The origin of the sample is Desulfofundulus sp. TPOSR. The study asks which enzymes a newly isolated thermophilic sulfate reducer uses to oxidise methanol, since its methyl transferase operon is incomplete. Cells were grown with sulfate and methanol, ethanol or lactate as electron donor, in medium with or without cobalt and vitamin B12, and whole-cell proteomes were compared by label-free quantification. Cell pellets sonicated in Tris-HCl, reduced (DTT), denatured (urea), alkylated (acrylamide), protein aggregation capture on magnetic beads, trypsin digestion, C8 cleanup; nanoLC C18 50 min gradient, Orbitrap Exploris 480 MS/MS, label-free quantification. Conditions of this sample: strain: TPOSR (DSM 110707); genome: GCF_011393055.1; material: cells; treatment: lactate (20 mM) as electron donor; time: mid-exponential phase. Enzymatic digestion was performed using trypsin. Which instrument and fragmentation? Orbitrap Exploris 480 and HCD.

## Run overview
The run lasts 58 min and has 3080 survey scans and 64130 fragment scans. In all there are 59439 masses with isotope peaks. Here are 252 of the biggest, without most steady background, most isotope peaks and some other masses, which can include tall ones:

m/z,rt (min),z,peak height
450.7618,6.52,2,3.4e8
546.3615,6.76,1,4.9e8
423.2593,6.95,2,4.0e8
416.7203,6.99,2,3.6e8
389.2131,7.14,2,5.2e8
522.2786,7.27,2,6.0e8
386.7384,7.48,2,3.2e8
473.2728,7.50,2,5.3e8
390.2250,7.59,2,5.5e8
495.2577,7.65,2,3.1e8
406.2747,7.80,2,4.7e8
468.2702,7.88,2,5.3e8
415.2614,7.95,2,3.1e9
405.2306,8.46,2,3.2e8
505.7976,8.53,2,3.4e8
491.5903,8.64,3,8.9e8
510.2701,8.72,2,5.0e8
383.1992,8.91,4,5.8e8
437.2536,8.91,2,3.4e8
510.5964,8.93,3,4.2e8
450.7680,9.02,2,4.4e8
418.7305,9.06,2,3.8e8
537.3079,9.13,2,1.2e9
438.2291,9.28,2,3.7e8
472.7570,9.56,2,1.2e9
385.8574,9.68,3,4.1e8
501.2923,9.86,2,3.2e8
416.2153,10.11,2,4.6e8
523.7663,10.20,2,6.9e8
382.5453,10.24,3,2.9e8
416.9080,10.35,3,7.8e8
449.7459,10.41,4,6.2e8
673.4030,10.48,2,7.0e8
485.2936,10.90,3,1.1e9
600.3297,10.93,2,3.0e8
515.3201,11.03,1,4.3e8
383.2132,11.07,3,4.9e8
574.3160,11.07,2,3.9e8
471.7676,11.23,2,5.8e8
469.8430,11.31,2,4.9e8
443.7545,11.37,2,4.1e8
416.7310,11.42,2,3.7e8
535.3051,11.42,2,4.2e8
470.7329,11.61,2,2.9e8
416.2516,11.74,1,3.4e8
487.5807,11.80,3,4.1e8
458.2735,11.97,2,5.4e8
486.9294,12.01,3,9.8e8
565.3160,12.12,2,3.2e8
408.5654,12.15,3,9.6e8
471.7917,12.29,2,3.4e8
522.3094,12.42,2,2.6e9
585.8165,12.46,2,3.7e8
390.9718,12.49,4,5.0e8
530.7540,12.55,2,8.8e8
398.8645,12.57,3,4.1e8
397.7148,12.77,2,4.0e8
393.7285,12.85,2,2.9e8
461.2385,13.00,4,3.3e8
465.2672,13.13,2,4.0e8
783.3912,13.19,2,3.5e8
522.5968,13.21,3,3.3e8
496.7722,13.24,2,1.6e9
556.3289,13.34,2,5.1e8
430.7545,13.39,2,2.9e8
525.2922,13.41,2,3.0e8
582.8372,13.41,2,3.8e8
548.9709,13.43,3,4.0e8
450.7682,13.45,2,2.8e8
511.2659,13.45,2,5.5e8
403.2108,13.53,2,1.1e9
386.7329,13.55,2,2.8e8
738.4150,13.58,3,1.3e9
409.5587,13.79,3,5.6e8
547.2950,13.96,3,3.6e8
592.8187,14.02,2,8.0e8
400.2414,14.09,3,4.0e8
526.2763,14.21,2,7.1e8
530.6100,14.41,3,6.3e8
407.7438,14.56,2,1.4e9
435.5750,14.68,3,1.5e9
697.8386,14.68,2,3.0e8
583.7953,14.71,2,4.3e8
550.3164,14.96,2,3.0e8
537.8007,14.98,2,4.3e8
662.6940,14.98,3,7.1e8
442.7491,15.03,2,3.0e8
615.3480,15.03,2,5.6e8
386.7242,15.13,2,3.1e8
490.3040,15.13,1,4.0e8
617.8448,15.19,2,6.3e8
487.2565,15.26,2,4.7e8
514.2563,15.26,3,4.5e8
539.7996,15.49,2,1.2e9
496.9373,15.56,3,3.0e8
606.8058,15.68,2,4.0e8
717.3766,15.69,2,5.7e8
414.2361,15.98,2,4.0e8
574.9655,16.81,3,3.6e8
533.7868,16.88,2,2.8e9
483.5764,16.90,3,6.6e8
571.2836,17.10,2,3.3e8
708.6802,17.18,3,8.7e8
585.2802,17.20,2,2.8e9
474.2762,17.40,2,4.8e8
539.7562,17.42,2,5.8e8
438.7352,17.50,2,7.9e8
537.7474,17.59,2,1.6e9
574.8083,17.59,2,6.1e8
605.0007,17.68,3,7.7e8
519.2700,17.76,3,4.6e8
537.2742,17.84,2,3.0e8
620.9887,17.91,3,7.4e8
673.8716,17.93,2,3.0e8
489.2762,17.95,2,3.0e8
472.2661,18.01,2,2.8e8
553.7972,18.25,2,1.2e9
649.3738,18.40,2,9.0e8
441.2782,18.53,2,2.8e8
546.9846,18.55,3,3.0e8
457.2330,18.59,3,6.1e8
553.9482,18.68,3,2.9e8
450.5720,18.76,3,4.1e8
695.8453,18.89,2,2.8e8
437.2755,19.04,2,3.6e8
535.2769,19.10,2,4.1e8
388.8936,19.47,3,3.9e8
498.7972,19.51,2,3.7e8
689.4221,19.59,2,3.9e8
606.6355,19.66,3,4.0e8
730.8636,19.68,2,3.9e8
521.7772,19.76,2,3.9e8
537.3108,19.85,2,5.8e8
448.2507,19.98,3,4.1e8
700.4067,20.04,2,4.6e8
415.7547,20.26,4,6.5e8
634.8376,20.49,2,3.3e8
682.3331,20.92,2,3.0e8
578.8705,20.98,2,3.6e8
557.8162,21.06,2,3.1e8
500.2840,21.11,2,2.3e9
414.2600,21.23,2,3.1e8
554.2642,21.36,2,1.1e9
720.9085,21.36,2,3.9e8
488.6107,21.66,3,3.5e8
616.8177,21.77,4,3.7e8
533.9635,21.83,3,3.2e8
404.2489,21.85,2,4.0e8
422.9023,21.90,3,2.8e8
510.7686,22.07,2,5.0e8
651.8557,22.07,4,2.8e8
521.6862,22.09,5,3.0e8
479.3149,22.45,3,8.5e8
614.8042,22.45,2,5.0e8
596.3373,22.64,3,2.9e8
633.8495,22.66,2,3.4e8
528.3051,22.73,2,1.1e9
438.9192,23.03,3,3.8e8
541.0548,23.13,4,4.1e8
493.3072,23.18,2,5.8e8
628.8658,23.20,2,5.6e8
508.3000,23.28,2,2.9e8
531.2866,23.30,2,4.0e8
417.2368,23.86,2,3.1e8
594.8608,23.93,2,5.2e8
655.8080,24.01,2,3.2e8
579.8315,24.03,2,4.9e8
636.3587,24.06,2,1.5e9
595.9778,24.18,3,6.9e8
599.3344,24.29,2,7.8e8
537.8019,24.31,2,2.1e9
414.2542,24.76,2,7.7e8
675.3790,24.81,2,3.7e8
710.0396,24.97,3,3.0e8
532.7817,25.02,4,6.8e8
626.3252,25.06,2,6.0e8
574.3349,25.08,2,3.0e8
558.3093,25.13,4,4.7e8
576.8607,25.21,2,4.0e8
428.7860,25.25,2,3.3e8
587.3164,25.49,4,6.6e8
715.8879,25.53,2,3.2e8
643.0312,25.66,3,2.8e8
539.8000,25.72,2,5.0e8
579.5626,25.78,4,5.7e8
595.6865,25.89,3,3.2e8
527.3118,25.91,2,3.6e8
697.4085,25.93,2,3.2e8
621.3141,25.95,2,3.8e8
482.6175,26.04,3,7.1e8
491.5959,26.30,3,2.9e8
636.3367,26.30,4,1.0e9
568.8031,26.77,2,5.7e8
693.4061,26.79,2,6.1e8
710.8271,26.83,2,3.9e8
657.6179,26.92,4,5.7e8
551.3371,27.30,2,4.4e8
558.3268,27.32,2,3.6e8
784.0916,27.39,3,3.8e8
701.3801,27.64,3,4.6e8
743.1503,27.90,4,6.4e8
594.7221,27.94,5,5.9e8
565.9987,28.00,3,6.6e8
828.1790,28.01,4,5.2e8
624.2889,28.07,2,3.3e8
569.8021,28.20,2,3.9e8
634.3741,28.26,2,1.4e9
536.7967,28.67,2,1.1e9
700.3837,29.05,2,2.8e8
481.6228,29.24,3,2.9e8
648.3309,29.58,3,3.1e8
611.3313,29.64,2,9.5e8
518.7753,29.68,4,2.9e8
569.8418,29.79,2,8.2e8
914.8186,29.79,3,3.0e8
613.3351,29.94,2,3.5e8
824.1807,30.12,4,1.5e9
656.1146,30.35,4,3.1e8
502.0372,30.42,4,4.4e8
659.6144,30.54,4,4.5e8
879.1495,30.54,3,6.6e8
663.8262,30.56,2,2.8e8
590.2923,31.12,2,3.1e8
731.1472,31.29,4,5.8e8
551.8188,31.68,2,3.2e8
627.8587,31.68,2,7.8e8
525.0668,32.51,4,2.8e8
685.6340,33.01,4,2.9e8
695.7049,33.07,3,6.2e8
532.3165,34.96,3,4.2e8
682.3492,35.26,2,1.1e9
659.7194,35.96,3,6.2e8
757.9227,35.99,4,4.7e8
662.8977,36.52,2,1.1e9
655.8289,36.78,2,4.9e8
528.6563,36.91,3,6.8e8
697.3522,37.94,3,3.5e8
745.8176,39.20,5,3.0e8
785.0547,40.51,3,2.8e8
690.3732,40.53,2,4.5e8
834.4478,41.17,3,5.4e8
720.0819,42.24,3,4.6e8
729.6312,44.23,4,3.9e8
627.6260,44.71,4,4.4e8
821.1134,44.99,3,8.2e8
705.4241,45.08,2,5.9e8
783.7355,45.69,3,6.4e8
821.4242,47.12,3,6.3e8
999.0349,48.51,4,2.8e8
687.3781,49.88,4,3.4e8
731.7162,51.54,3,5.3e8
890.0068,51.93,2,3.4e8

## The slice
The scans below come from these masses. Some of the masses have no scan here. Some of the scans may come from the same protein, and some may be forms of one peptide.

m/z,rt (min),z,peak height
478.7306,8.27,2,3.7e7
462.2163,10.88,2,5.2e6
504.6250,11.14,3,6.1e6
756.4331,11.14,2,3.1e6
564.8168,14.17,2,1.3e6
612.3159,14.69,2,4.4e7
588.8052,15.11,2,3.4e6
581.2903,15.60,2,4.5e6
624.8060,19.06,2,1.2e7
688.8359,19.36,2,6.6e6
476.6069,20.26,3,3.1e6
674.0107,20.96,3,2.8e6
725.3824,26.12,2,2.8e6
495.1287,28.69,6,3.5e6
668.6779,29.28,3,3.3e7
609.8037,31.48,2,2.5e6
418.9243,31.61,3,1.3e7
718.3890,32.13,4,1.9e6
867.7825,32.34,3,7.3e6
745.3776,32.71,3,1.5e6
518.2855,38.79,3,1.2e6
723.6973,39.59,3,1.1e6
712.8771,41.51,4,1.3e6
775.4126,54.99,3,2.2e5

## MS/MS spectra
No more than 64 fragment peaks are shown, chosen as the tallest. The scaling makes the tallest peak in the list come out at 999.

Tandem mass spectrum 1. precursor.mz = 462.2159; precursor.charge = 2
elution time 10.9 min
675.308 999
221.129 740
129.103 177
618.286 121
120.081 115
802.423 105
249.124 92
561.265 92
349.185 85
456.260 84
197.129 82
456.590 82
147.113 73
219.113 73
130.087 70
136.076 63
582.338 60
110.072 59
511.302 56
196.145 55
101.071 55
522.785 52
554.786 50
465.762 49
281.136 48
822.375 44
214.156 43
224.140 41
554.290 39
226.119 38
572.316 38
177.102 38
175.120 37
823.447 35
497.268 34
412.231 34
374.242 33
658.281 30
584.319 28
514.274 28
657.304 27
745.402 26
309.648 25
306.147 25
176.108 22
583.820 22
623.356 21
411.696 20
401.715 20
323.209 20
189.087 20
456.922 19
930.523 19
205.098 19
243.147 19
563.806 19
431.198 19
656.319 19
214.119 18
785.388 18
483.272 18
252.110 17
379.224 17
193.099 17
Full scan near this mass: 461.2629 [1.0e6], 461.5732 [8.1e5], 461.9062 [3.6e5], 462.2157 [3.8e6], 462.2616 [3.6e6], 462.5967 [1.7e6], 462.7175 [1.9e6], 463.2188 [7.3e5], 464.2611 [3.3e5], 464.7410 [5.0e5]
Proposed peptides:
#1 TFGGPDSSR [very high, 99%]
Source protein: Transcription antitermination protein NusB (nusB, A0A1M6I593, Desulfofundulus thermosubterraneus)
Peak labels:
ion	m/z
imm F	120.081
y(1)	175.120
int. FG-CO	177.102
int. FG	205.098
a(2)	221.129
b(2)	249.124
y(5)++	281.136
b(3)	306.147
y(6)++	309.648
y(3)	349.185
y(8)++	411.696
y(5)	561.265
y(6)	618.286
y(7)-H2O	657.304
y(7)-NH3	658.281
y(7)	675.308
y(8)	822.375
Likely co-fragmented peptide: QLVNKGYAHNIK/3 at m/z 462.26, with y(1) 147.113, y(3) 374.242, y(4) 511.302, y(5) 582.338, y(6) 745.402, y(7) 802.423, y(8) 930.523

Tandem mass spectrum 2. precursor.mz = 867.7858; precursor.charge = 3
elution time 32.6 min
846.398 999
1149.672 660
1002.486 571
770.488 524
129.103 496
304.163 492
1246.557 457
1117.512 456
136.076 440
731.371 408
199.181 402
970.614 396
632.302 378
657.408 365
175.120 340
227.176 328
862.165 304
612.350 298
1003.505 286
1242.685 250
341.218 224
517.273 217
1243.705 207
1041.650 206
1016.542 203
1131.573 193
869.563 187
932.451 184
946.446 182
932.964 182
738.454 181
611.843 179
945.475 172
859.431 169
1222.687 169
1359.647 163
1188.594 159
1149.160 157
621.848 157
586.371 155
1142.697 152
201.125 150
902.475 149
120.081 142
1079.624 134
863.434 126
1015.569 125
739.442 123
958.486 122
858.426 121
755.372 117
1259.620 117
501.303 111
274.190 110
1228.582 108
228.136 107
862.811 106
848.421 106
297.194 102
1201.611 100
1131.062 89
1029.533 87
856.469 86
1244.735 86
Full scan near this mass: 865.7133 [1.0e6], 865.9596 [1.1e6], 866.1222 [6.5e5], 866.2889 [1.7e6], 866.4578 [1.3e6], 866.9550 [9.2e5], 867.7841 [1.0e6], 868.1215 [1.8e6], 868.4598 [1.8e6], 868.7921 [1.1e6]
Proposed peptides:
#1 ILNPAKTPPFYIEDGVDVDENVR [very high, 99%]
Source protein: Aspartate--tRNA(Asp/Asn) ligase (aspS, A0A1M6IE55, Desulfofundulus thermosubterraneus)
Peak labels:
ion	m/z
imm F	120.081
imm Y	136.076
y(1)	175.120
a(2)	199.181
b(2)	227.176
int. LN	228.136
y(2)	274.190
int. PAK	297.194
b(3)	341.218
y(4)	517.273
b(11)++	621.848
y(5)	632.302
y(6)	731.371
b(7)	738.454
y(7)	846.398
y(16)++	932.451
y(8)	945.475
y(9)	1002.486
b(10)	1079.624
y(10)	1117.512
y(20)++	1131.062
y(20)++ iso1	1131.573
b(11)	1242.685
y(11)	1246.557
y(12)	1359.647
Likely co-fragmented peptide: EVATKTNDVAGDGTTTATVLAQAIVR/3 at m/z 868.13, with y(5) 586.371, y(6) 657.408, y(7) 770.488, y(8) 869.563, b(9) 958.486, y(9) 970.614, y(10) 1041.650, y(11) 1142.697

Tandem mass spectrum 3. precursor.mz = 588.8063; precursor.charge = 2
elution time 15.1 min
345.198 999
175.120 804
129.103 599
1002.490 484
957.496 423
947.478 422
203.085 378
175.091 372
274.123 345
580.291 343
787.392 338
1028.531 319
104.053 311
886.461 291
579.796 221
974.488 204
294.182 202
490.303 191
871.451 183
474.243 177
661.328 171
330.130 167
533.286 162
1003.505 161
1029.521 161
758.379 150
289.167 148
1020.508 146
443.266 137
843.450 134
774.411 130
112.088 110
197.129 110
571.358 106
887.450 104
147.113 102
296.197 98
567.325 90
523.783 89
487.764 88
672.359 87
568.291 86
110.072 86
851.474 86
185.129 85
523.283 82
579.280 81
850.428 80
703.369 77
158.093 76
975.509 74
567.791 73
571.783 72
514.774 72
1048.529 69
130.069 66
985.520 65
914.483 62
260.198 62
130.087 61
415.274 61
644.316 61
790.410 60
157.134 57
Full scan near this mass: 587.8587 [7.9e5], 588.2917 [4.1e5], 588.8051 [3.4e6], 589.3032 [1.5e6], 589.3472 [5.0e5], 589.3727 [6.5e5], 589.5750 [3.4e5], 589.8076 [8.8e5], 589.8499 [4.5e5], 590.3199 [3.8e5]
Proposed peptides:
#1 MAAVDRNIMR [high, 95%]
Source protein: Transcription antitermination protein NusB (nusB, A0A1M6I593, Desulfofundulus thermosubterraneus)
Peak labels:
ion	m/z
imm M	104.053
imm R-NH3	112.088
y(1)-NH3	158.093
a(2)	175.091
y(1)	175.120
b(2)	203.085
b(3)	274.123
y(5)++	345.198
y(8)++	487.764
y(9)-NH3++	514.774
y(9)++	523.283
y(9)++ iso1	523.783
y(4)	533.286
precursor-H2O++	579.796
precursor-NH3++	580.291
b(6)	644.316
y(5)-NH3	672.359
y(6)-NH3	787.392
a(8)	843.450
b(8)	871.451
y(7)-NH3	886.461
y(8)-NH3	957.496
a(9)	974.488
b(9)	1002.490
y(9)-NH3	1028.531

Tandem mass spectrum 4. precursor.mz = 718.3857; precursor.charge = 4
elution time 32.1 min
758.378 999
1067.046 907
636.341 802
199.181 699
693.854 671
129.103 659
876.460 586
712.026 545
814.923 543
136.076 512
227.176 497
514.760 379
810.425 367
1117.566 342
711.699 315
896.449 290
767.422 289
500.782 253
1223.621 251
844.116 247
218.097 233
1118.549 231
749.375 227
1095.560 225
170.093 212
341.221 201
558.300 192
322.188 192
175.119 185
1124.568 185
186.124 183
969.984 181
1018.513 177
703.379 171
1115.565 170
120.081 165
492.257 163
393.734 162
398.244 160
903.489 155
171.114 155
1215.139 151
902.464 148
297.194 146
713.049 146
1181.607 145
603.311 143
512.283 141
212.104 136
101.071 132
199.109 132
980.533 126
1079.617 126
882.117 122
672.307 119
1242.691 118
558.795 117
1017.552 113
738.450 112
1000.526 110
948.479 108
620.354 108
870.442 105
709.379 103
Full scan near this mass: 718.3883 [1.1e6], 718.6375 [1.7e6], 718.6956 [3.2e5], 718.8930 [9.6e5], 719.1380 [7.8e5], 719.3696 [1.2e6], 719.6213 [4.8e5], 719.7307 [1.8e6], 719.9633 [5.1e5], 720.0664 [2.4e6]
Compared with scan 2, this peptide measures about 269.18 Da heavier. The peaks in common include scan 2's b(2), b(3), b(7), b(10), b(11) and y(1). Moved by the same mass, divided by the ion's charge: scan 2's y(16)++ to 1067.046 (y(18)++ here).
Proposed peptides:
#1 ILNPAKTPPFYIEDGVDVDENVRLR [very high, 99%]
Source protein: Aspartate--tRNA(Asp/Asn) ligase (aspS, A0A1M6IE55, Desulfofundulus thermosubterraneus)
Peak labels:
ion	m/z
imm F	120.081
imm Y	136.076
int. TP-CO	171.114
y(1)	175.119
int. TP	199.109
a(2)	199.181
int. NP	212.104
b(2)	227.176
int. PAK	297.194
b(3)	341.221
y(6)++	393.734
int. PAKT	398.244
y(8)++	500.782
y(9)++	558.300
y(11)++	636.341
y(12)++	693.854
y(18)+++	711.699
b(7)	738.450
y(13)-H2O++	749.375
y(13)++	758.378
y(14)++	814.923
y(22)+++	844.116
y(23)+++	882.117
y(15)++	896.449
y(16)++	969.984
y(17)++	1018.513
y(18)++	1067.046
b(10)	1079.617
y(19)++	1117.566
y(20)++	1181.607
b(11)	1242.691

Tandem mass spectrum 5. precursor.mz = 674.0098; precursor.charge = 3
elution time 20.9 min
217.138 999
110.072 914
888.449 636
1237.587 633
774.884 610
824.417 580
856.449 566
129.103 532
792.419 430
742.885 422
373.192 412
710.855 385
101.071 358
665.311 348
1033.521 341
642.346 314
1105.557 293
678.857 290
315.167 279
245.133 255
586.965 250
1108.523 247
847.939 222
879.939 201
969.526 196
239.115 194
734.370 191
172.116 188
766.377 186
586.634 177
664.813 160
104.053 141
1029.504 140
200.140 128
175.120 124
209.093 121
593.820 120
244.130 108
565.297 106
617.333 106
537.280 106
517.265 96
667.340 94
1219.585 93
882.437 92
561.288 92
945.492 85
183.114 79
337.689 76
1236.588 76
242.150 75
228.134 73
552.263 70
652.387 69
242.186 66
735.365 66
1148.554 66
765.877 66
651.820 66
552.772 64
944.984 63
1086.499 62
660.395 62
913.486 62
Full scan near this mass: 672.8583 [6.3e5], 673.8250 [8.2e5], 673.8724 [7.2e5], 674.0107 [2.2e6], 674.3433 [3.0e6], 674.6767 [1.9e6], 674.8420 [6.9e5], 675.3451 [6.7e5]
Proposed peptides:
#1 MIQVQSM[Oxidation]LNVADNTGARR [very high, 99%]
Source protein: Large ribosomal subunit protein uL14 (rplN, A0A1M6G8W2, Desulfofundulus thermosubterraneus)
Peak labels:
ion	m/z
imm Q	101.071
imm M	104.053
y(1)	175.120
a(2)	217.138
b(2)	245.133
int. VQS	315.167
y(6)++	337.689
b(3)	373.192
y(10)++	537.280
y(11)++	593.820
y(12)++	667.340
y(13)-CH4SO++	678.857
y(13)++	710.855
y(14)-CH4SO++	742.885
y(14)-H2O++	765.877
y(14)-NH3++	766.377
y(14)++	774.884
y(15)-CH4SO++	792.419
y(15)++	824.417
y(16)-CH4SO++	856.449
y(16)-NH3++	879.939
y(16)++	888.449
y(17)++	944.984
y(17)++ iso1	945.492

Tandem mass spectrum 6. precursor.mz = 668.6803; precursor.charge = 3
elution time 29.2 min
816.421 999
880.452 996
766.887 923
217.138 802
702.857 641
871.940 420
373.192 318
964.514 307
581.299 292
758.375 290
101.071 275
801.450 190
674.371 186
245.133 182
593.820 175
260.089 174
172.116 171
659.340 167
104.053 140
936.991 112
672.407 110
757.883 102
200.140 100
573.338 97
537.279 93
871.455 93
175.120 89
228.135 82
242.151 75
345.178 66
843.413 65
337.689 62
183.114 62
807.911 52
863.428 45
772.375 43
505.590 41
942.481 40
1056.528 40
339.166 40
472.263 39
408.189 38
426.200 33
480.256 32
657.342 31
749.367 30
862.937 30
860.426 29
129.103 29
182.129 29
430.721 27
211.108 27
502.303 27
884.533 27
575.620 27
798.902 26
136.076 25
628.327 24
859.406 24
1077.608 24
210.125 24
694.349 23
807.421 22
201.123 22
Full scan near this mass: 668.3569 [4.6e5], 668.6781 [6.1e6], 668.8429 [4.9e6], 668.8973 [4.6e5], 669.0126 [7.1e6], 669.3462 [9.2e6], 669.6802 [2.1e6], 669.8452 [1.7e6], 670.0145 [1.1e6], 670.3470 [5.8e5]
Compared with scan 5, this peptide measures about 15.99 Da lighter. Recurring here: scan 5's b(2), b(3), y(1), y(6)++, y(10)++ and y(11)++. Moved by the same mass, divided by the ion's charge: scan 5's y(12)++ to 659.340, y(13)++ to 702.857, y(14)++ to 766.887, y(15)++ to 816.421, y(16)++ to 880.452.
Proposed peptides:
#1 MIQVQSMLNVADNTGARR [very high, 99%]
Source protein: Large ribosomal subunit protein uL14 (rplN, A0A1M6G8W2, Desulfofundulus thermosubterraneus)
Peak labels:
ion	m/z
imm Q	101.071
imm M	104.053
y(1)	175.120
int. QV-CO	200.140
a(2)	217.138
int. QV	228.135
int. IQ	242.151
b(2)	245.133
y(6)++	337.689
b(3)	373.192
y(8)++	430.721
b(4)	472.263
y(9)++	480.256
y(10)++	537.279
y(11)++	593.820
y(6)-NH3	657.342
y(12)++	659.340
y(6)	674.371
y(13)-NH3++	694.349
y(13)++	702.857
y(14)-H2O++	757.883
y(14)-NH3++	758.375
y(14)++	766.887
y(7)-NH3	772.375
y(15)-H2O++	807.421
y(15)-NH3++	807.911
y(15)++	816.421
y(8)-NH3	843.413
y(16)-NH3++	871.940
y(16)++	880.452
y(17)++	936.991
y(9)-NH3	942.481
y(10)-NH3	1056.528
Likely co-fragmented peptide: SGDIYEVAEVVR/2 at m/z 668.84, with b(3) 260.089, y(4) 502.303, y(5) 573.338, y(6) 672.407, y(7) 801.450, y(8) 964.514

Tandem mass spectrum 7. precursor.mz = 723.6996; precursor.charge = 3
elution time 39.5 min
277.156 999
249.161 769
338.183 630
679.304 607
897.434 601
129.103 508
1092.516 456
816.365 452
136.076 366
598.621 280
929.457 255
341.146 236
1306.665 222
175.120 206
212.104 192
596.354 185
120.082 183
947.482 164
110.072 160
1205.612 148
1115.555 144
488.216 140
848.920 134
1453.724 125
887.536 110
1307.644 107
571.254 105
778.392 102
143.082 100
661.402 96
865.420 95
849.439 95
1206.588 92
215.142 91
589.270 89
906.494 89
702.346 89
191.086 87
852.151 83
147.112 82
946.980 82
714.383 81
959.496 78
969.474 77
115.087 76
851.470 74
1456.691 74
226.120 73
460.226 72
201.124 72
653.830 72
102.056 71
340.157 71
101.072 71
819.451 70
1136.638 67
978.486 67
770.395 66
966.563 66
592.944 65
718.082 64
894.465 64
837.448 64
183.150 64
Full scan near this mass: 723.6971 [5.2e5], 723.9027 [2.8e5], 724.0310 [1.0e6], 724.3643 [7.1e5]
Proposed peptides:
#1 IYVPNEFTIYLHPEDYR [very high, 99%]
Source protein: FHA domain-containing protein (SAMN02745219_00464, A0A1M6BPK1, Desulfofundulus thermosubterraneus)
Peak labels:
ion	m/z
imm E	102.056
imm H	110.072
imm F	120.082
imm Y	136.076
y(1)	175.120
int. PN	212.104
int. TI	215.142
a(2)	249.161
b(2)	277.156
y(2)	338.183
y(5)++	340.157
int. PNE	341.146
int. PNEF	488.216
int. PNEFT	589.270
y(14)+++	598.621
y(10)++	653.830
y(5)	679.304
int. PNEFTI	702.346
y(6)	816.365
y(13)++	848.920
y(14)++	897.434
y(7)	929.457
y(15)++	946.980
y(15)++ iso1	947.482
y(8)	1092.516
y(9)	1205.612
y(10)	1306.665
y(11)	1453.724

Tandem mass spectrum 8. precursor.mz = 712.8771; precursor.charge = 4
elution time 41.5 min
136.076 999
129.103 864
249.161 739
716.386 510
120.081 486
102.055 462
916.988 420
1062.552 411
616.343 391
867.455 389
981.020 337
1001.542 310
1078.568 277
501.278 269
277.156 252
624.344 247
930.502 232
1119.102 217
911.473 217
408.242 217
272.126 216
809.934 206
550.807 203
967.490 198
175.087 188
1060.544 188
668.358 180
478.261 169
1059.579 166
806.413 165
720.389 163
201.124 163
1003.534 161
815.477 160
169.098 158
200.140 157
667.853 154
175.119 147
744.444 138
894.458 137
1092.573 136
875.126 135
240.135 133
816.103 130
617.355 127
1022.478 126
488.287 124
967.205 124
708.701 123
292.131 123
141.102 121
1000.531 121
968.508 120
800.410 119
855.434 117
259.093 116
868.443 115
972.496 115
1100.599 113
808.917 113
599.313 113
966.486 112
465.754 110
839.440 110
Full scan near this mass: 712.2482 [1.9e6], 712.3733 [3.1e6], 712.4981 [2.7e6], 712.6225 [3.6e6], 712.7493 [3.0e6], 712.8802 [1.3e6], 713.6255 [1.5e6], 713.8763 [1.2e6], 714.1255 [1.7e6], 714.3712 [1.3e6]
Proposed peptides:
#1 EAALQVLYQVDVARVDPEEALNHLR [high, 90%]
Source protein: Transcription antitermination protein NusB (nusB, A0A1M6I593, Desulfofundulus thermosubterraneus)
Peak labels:
ion	m/z
a(1)	102.055
imm Y	136.076
y(1)	175.119
b(3)	272.126
y(3)-NH3	408.242
y(18)+++	708.701
y(14)++	809.934
y(15)++	867.455
y(16)++	916.988
y(17)-NH3++	972.496
y(17)++	981.020
y(9)-H2O	1060.544
y(18)++	1062.552
y(9)	1078.568
y(19)++	1119.102

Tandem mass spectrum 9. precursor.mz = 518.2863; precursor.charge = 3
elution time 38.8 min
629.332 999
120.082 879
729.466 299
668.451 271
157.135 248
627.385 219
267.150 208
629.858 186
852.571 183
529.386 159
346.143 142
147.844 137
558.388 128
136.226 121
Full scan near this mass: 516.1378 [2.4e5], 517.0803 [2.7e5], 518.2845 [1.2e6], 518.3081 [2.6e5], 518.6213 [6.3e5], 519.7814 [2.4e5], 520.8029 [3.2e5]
Proposed peptides:
#1 FFTGEEIEAILKR [high, 90%]
Source protein: Aspartate--tRNA(Asp/Asn) ligase (aspS, A0A1M6IE55, Desulfofundulus thermosubterraneus)
Peak labels:
ion	m/z
imm F	120.082
a(2)	267.150
y(4)	529.386
y(11)++	629.858
y(6)	729.466

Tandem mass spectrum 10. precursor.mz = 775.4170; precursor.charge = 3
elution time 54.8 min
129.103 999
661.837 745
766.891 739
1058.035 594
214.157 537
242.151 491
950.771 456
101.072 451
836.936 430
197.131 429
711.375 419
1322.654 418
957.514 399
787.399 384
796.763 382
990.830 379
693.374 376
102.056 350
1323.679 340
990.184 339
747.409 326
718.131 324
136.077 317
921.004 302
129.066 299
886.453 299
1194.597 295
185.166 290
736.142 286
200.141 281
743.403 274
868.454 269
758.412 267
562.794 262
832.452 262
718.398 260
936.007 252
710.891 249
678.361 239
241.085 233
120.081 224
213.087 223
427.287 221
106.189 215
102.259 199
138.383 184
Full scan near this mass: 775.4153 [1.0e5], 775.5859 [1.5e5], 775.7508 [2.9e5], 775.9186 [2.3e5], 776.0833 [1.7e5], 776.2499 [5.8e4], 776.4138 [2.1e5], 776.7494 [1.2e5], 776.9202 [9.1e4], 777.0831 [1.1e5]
Proposed peptides: no confident match

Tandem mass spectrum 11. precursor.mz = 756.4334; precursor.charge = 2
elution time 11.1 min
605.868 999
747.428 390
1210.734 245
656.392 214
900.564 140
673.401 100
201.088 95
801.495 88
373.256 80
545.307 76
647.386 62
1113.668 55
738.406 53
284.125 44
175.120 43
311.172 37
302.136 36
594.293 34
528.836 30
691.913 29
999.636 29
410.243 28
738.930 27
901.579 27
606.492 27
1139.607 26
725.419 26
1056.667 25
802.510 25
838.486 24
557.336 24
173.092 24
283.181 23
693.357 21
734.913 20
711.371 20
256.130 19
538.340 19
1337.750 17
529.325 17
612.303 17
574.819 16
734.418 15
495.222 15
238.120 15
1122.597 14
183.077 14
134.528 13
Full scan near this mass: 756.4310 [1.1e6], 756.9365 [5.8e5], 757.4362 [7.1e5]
Proposed peptides:
#1 EATPGGVVKKGDVVR [very high, 99%]
Source protein: Large ribosomal subunit protein uL14 (rplN, A0A1M6G8W2, Desulfofundulus thermosubterraneus)
Peak labels:
ion	m/z
a(2)	173.092
y(1)	175.120
b(2)-H2O	183.077
b(2)	201.088
int. TPG-H2O	238.120
int. TPG	256.130
b(3)-H2O	284.125
b(3)	302.136
int. PGGV	311.172
y(3)	373.256
int. PGGVV	410.243
b(6)-H2O	495.222
y(10)++	528.836
int. PGGVVK	538.340
y(5)	545.307
y(11)++	557.336
b(7)-H2O	594.293
y(12)++	605.868
b(7)	612.303
y(13)-H2O++	647.386
y(13)++	656.392
y(6)	673.401
y(14)++	691.913
b(8)-H2O	693.357
b(8)	711.371
precursor-H2O++	747.428
y(7)	801.495
y(8)	900.564
y(9)	999.636
y(10)	1056.667
y(11)	1113.668
b(12)-NH3	1122.597
b(12)	1139.607
y(12)	1210.734
b(14)	1337.750

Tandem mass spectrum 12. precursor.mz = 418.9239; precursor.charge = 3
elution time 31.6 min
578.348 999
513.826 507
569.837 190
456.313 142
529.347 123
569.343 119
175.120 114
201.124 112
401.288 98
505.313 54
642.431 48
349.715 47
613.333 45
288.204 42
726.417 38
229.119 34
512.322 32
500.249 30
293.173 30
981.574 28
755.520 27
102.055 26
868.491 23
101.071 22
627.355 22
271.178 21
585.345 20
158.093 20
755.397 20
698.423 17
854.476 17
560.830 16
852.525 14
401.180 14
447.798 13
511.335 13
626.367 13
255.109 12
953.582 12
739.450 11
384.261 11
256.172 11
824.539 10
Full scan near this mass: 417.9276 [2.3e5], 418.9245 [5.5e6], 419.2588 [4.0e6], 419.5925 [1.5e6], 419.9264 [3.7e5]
Proposed peptides: unidentified

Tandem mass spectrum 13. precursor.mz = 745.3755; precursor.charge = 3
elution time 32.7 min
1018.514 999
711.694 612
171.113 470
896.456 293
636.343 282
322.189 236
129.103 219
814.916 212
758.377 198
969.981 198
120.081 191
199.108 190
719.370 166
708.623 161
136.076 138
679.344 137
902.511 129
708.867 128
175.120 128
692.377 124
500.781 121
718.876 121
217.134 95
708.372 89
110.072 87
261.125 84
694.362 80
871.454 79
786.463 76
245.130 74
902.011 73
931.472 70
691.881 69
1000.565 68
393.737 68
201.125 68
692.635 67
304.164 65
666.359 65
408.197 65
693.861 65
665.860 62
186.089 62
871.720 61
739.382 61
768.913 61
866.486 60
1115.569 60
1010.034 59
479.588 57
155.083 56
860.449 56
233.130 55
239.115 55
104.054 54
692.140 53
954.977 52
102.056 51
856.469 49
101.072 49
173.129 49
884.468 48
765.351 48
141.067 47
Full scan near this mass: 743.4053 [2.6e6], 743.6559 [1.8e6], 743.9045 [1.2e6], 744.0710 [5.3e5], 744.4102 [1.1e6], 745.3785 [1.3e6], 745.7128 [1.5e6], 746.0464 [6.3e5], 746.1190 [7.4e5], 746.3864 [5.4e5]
Against scan 4, this peptide measures about 636.41 Da lighter. Recurring here: scan 4's y(11)++, y(12)++, y(13)++, y(14)++, y(15)++, y(16)++, y(17)++ and y(18)+++.
Proposed peptides:
#1 TPPFYIEDGVDVDENVRLR [very high, 99%]
Source protein: Aspartate--tRNA(Asp/Asn) ligase (aspS, A0A1M6IE55, Desulfofundulus thermosubterraneus)
Peak labels:
ion	m/z
imm E	102.056
imm F	120.081
imm Y	136.076
a(2)	171.113
y(1)	175.120
b(2)	199.108
int. PF-CO	217.134
int. PF	245.130
y(6)++	393.737
int. PFY	408.197
y(8)++	500.781
y(11)++	636.343
y(17)+++	679.344
y(12)++	693.861
y(12)++ iso1	694.362
y(18)+++	711.694
b(6)	719.370
precursor-H2O+++	739.382
y(13)++	758.377
int. PFYIED	765.351
y(6)	786.463
y(14)++	814.916
y(7)-NH3	884.468
y(15)++	896.456
y(16)++	969.981
y(8)	1000.565
y(17)++	1018.514
y(9)	1115.569

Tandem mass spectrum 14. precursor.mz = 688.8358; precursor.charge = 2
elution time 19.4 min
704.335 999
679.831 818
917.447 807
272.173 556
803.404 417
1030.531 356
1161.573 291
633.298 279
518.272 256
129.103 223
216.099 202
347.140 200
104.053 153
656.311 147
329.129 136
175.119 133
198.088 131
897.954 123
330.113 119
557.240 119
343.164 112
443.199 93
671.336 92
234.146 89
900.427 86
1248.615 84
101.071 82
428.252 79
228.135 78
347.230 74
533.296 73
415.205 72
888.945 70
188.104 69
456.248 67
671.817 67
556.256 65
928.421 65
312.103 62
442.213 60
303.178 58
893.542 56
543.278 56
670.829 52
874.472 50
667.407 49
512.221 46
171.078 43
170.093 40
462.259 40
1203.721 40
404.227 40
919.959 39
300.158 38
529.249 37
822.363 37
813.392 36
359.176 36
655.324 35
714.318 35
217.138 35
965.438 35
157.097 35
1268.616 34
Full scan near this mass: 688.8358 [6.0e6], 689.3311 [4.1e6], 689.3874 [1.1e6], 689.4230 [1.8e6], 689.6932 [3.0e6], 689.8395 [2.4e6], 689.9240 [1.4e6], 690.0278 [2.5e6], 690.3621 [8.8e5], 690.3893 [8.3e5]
Proposed peptides:
#1 QSMLNVADNTGAR [very high, 99%]
Source protein: Large ribosomal subunit protein uL14 (rplN, A0A1M6G8W2, Desulfofundulus thermosubterraneus)
Peak labels:
ion	m/z
a(1)	101.071
imm M	104.053
y(1)	175.119
a(2)	188.104
b(2)-H2O	198.088
b(2)	216.099
int. LN	228.135
y(3)	303.178
b(3)-H2O	329.129
b(3)-NH3	330.113
b(3)	347.140
int. MLN	359.176
y(4)	404.227
b(4)-H2O	442.213
b(4)-NH3	443.199
y(5)	518.272
b(5)-H2O	556.256
b(5)-NH3	557.240
y(6)	633.298
b(6)-H2O	655.324
b(6)-NH3	656.311
precursor-H2O++	679.831
y(7)	704.335
y(8)	803.404
y(9)-NH3	900.427
y(9)	917.447
y(10)	1030.531
y(11)	1161.573
y(12)	1248.615

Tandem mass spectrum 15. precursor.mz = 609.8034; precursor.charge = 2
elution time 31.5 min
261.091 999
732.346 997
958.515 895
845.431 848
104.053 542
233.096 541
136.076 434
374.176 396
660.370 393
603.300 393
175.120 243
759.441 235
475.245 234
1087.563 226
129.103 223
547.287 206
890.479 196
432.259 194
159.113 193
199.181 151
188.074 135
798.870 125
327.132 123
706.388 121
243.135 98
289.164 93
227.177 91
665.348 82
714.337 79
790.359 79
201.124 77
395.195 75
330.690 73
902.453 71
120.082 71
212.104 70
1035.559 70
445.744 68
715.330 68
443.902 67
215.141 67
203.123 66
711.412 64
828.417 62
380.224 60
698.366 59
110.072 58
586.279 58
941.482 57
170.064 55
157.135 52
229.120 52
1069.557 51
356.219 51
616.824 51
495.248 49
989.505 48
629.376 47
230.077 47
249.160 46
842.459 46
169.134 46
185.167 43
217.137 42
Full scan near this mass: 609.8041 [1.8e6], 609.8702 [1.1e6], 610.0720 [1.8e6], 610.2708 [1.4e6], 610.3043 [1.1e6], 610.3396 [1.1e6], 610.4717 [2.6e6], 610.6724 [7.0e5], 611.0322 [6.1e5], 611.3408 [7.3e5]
Proposed peptides:
#1 MELLEQWNR [very high, 99%]
Source protein: DUF4194 domain-containing protein (SAMN02745219_02384, A0A1M6IP46, Desulfofundulus thermosubterraneus)
Peak labels:
ion	m/z
imm M	104.053
y(1)	175.120
int. LL-CO	199.181
int. EL-CO	215.141
int. LL	227.177
a(2)	233.096
int. EL	243.135
b(2)	261.091
y(2)	289.164
int. ELL	356.219
b(3)	374.176
y(3)	475.245
y(4)-NH3	586.279
y(4)	603.300
y(5)-H2O	714.337
y(5)	732.346
y(6)	845.431
y(7)-NH3	941.482
y(7)	958.515
y(8)-H2O	1069.557
y(8)	1087.563

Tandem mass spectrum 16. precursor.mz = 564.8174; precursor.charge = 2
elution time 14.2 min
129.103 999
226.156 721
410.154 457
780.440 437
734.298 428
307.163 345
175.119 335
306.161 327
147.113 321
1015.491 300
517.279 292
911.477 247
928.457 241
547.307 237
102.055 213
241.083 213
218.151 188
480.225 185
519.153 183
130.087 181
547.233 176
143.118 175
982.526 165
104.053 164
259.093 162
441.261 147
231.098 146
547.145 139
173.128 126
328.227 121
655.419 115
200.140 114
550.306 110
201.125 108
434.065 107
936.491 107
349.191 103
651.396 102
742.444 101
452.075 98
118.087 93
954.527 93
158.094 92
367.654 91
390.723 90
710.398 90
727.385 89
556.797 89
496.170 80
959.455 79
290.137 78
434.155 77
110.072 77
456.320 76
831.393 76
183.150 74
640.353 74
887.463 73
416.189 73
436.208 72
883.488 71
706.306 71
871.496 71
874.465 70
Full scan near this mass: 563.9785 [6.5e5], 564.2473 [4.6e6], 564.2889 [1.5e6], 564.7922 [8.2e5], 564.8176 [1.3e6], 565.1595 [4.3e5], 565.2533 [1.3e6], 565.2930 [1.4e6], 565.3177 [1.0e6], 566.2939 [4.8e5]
Proposed peptides:
#1 GRVQPLEMAK [very high, 98%]
Source protein: FHA domain-containing protein (SAMN02745219_00464, A0A1M6BPK1, Desulfofundulus thermosubterraneus)
Peak labels:
ion	m/z
imm E	102.055
imm M	104.053
y(1)-H2O	129.103
y(1)-NH3	130.087
y(1)	147.113
y(2)-H2O	200.140
y(2)-NH3	201.125
y(2)	218.151
y(3)	349.191
b(7)++	390.723
b(4)	441.261
b(6)	651.396
b(7)	780.440
a(8)	883.488
b(8)	911.477
a(9)	954.527
b(9)	982.526

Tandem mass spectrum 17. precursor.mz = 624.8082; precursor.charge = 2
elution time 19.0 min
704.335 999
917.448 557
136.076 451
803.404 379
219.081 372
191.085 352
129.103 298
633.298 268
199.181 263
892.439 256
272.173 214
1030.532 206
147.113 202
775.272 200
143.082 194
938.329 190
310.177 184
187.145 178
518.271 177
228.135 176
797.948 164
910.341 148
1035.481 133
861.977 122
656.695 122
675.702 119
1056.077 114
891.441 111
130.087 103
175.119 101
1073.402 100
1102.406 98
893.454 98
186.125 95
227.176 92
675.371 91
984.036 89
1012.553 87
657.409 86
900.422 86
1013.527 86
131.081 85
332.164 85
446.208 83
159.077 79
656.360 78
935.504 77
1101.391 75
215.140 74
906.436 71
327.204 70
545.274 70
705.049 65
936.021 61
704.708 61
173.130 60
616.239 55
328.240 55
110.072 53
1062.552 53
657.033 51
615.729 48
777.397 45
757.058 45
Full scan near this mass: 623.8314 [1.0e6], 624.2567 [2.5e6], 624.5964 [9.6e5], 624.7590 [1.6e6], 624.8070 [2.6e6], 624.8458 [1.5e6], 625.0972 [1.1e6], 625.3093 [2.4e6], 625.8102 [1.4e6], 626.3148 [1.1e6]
Relative to scan 14, this peptide measures about 128.06 Da lighter. Shared peaks include that scan's y(1), y(5), y(6), y(7), y(8), y(9) and y(10). Moved by the same mass: scan 14's b(3) to 219.081 (b(2) here).
Proposed peptides:
#1 SMLNVADNTGAR [very high, 99%]
Source protein: Large ribosomal subunit protein uL14 (rplN, A0A1M6G8W2, Desulfofundulus thermosubterraneus)
Peak labels:
ion	m/z
y(1)	175.119
a(2)	191.085
b(2)	219.081
int. LNV	327.204
b(3)	332.164
b(4)	446.208
y(5)	518.271
b(5)	545.274
y(6)	633.298
y(7)	704.335
y(8)	803.404
y(9)-NH3	900.422
y(9)	917.448
y(10)	1030.532

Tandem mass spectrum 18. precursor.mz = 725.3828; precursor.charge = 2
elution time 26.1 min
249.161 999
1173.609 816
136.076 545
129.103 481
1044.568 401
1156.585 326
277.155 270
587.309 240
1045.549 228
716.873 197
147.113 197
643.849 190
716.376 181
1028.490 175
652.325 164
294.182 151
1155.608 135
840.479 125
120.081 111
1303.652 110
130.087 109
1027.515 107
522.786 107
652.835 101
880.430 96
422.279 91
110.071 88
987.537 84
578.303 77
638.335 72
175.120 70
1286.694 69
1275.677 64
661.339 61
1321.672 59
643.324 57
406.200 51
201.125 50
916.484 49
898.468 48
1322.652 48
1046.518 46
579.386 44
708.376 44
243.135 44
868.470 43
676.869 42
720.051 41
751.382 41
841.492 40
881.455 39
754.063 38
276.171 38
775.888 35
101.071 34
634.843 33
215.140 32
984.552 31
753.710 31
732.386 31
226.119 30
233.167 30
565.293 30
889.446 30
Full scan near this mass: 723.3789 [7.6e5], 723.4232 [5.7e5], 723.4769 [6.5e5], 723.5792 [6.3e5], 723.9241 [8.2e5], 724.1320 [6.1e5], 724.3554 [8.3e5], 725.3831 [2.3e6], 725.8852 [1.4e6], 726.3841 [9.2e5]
Proposed peptides:
#1 YIEGFFRDKFK [very high, 99%]
Source protein: FHA domain-containing protein (SAMN02745219_00464, A0A1M6BPK1, Desulfofundulus thermosubterraneus)
Peak labels:
ion	m/z
imm F	120.081
y(1)-H2O	129.103
y(1)-NH3	130.087
imm Y	136.076
y(1)	147.113
int. IE-CO	215.140
int. IE	243.135
a(2)	249.161
y(2)-H2O	276.171
b(2)	277.155
y(2)	294.182
b(3)	406.200
y(3)	422.279
y(8)++	522.786
y(9)-H2O++	578.303
y(9)++	587.309
y(10)-H2O++	634.843
b(10)-H2O++	643.324
y(10)++	643.849
b(10)++	652.325
precursor-H2O++	716.376
precursor-NH3++	716.873
y(6)	840.479
y(7)	987.537
b(8)	1028.490
y(8)	1044.568
y(9)-H2O	1155.608
b(9)	1156.585
y(9)	1173.609
y(10)	1286.694
b(10)	1303.652

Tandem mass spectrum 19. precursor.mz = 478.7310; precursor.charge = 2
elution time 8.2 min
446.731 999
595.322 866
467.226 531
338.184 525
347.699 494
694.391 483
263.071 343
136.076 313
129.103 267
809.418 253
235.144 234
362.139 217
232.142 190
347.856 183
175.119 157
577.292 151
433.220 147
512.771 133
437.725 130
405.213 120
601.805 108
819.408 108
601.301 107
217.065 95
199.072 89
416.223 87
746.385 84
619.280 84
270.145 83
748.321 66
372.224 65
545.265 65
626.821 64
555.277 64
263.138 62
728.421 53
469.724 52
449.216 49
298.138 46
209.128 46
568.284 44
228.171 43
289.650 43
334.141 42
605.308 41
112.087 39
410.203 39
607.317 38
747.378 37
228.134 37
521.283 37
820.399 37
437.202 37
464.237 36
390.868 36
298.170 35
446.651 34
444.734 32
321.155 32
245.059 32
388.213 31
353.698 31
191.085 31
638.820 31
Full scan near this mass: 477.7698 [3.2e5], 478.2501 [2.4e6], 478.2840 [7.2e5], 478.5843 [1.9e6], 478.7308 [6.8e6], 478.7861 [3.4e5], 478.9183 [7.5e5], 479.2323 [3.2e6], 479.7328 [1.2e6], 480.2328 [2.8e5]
Proposed peptides: no reliable match

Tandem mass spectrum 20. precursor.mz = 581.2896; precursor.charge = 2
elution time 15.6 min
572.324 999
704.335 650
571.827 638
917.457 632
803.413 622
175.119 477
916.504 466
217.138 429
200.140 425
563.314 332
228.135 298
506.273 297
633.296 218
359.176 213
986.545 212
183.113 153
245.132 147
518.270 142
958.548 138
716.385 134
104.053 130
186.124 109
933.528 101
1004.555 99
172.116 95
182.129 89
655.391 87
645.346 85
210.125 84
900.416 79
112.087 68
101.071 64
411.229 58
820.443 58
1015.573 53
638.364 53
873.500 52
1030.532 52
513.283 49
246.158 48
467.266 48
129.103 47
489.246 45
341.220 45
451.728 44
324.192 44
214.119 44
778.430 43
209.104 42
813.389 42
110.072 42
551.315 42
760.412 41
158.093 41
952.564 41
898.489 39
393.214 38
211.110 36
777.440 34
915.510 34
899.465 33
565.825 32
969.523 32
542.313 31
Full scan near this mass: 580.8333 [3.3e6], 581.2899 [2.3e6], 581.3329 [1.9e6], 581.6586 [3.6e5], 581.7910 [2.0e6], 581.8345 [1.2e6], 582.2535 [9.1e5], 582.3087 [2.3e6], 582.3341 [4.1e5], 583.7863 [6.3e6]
Against scan 17, the neutral mass is about 87.04 Da lighter. The peaks in common include scan 17's y(1), y(5), y(6), y(7) and y(10). Moved by the same mass: that scan's b(3) to 245.132 (b(2) here), b(4) to 359.176 (b(3) here).
Proposed peptides:
#1 MLNVADNTGAR [very high, 99%]
Source protein: Large ribosomal subunit protein uL14 (rplN, A0A1M6G8W2, Desulfofundulus thermosubterraneus)
Peak labels:
ion	m/z
imm M	104.053
imm R-NH3	112.087
y(1)-NH3	158.093
y(1)	175.119
a(2)	217.138
b(2)	245.132
y(2)	246.158
b(3)	359.176
y(5)	518.270
y(6)	633.296
y(7)	704.335
y(9)-NH3	900.416
y(10)	1030.532

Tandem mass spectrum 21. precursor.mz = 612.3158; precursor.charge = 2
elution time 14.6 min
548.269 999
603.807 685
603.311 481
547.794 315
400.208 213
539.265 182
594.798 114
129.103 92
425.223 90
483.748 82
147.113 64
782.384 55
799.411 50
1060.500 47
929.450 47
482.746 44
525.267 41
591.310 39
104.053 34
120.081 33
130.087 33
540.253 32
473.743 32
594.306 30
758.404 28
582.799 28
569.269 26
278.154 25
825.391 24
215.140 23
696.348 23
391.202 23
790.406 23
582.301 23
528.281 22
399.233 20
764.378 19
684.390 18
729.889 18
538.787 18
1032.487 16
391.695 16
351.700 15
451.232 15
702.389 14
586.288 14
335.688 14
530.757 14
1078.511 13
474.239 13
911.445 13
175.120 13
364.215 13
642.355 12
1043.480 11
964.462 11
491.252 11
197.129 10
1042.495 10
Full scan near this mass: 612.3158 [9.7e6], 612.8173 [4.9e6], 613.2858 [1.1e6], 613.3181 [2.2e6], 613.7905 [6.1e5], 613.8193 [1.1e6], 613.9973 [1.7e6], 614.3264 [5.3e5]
Proposed peptides: unidentified

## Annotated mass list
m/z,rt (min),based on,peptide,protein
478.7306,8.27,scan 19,unassigned,-
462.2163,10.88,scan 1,TFGGPDSSR,nusB
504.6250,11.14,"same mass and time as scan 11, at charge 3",EATPGGVVKKGDVVR,rplN
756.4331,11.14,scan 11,EATPGGVVKKGDVVR,rplN
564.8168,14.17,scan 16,GRVQPLEMAK,FHA domain-containing protein (A0A1M6BPK1)
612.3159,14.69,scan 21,unassigned,-
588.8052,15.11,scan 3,MAAVDRNIMR,nusB
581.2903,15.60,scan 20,MLNVADNTGAR,rplN
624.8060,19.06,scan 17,SMLNVADNTGAR,rplN
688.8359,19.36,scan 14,QSMLNVADNTGAR,rplN
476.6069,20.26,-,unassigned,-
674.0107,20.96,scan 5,MIQVQSM[Oxidation]LNVADNTGARR,rplN
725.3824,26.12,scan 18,YIEGFFRDKFK,FHA domain-containing protein (A0A1M6BPK1)
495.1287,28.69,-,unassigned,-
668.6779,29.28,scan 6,MIQVQSMLNVADNTGARR,rplN
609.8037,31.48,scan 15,MELLEQWNR,DUF4194 domain-containing protein (A0A1M6IP46)
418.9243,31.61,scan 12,unassigned,-
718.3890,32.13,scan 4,ILNPAKTPPFYIEDGVDVDENVRLR,aspS
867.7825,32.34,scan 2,ILNPAKTPPFYIEDGVDVDENVR,aspS
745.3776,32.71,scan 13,TPPFYIEDGVDVDENVRLR,aspS
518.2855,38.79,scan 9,FFTGEEIEAILKR,aspS
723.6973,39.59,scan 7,IYVPNEFTIYLHPEDYR,FHA domain-containing protein (A0A1M6BPK1)
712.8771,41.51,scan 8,EAALQVLYQVDVARVDPEEALNHLR,nusB
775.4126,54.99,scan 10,unassigned,-

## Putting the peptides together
- Scans 1, 3 and 8: 3 peptides of Transcription antitermination protein NusB (nusB, A0A1M6I593, Desulfofundulus thermosubterraneus). These scans cover residues 8-32, 96-105 and 132-140 of its 164 residues.
- Scans 2, 4, 9 and 13: 4 peptides of Aspartate--tRNA(Asp/Asn) ligase (aspS, A0A1M6IE55, Desulfofundulus thermosubterraneus). These scans cover residues 110-134 and 377-389 of its 599 residues.
- Scans 5, 6, 11, 14, 17 and 20: 5 peptides of Large ribosomal subunit protein uL14 (rplN, A0A1M6G8W2, Desulfofundulus thermosubterraneus). These scans cover residues 1-18 and 45-59 of its 122 residues.
- Scans 7, 16 and 18: 3 peptides of FHA domain-containing protein (SAMN02745219_00464, A0A1M6BPK1, Desulfofundulus thermosubterraneus). These scans cover residues 14-34 and 51-67 of its 259 residues.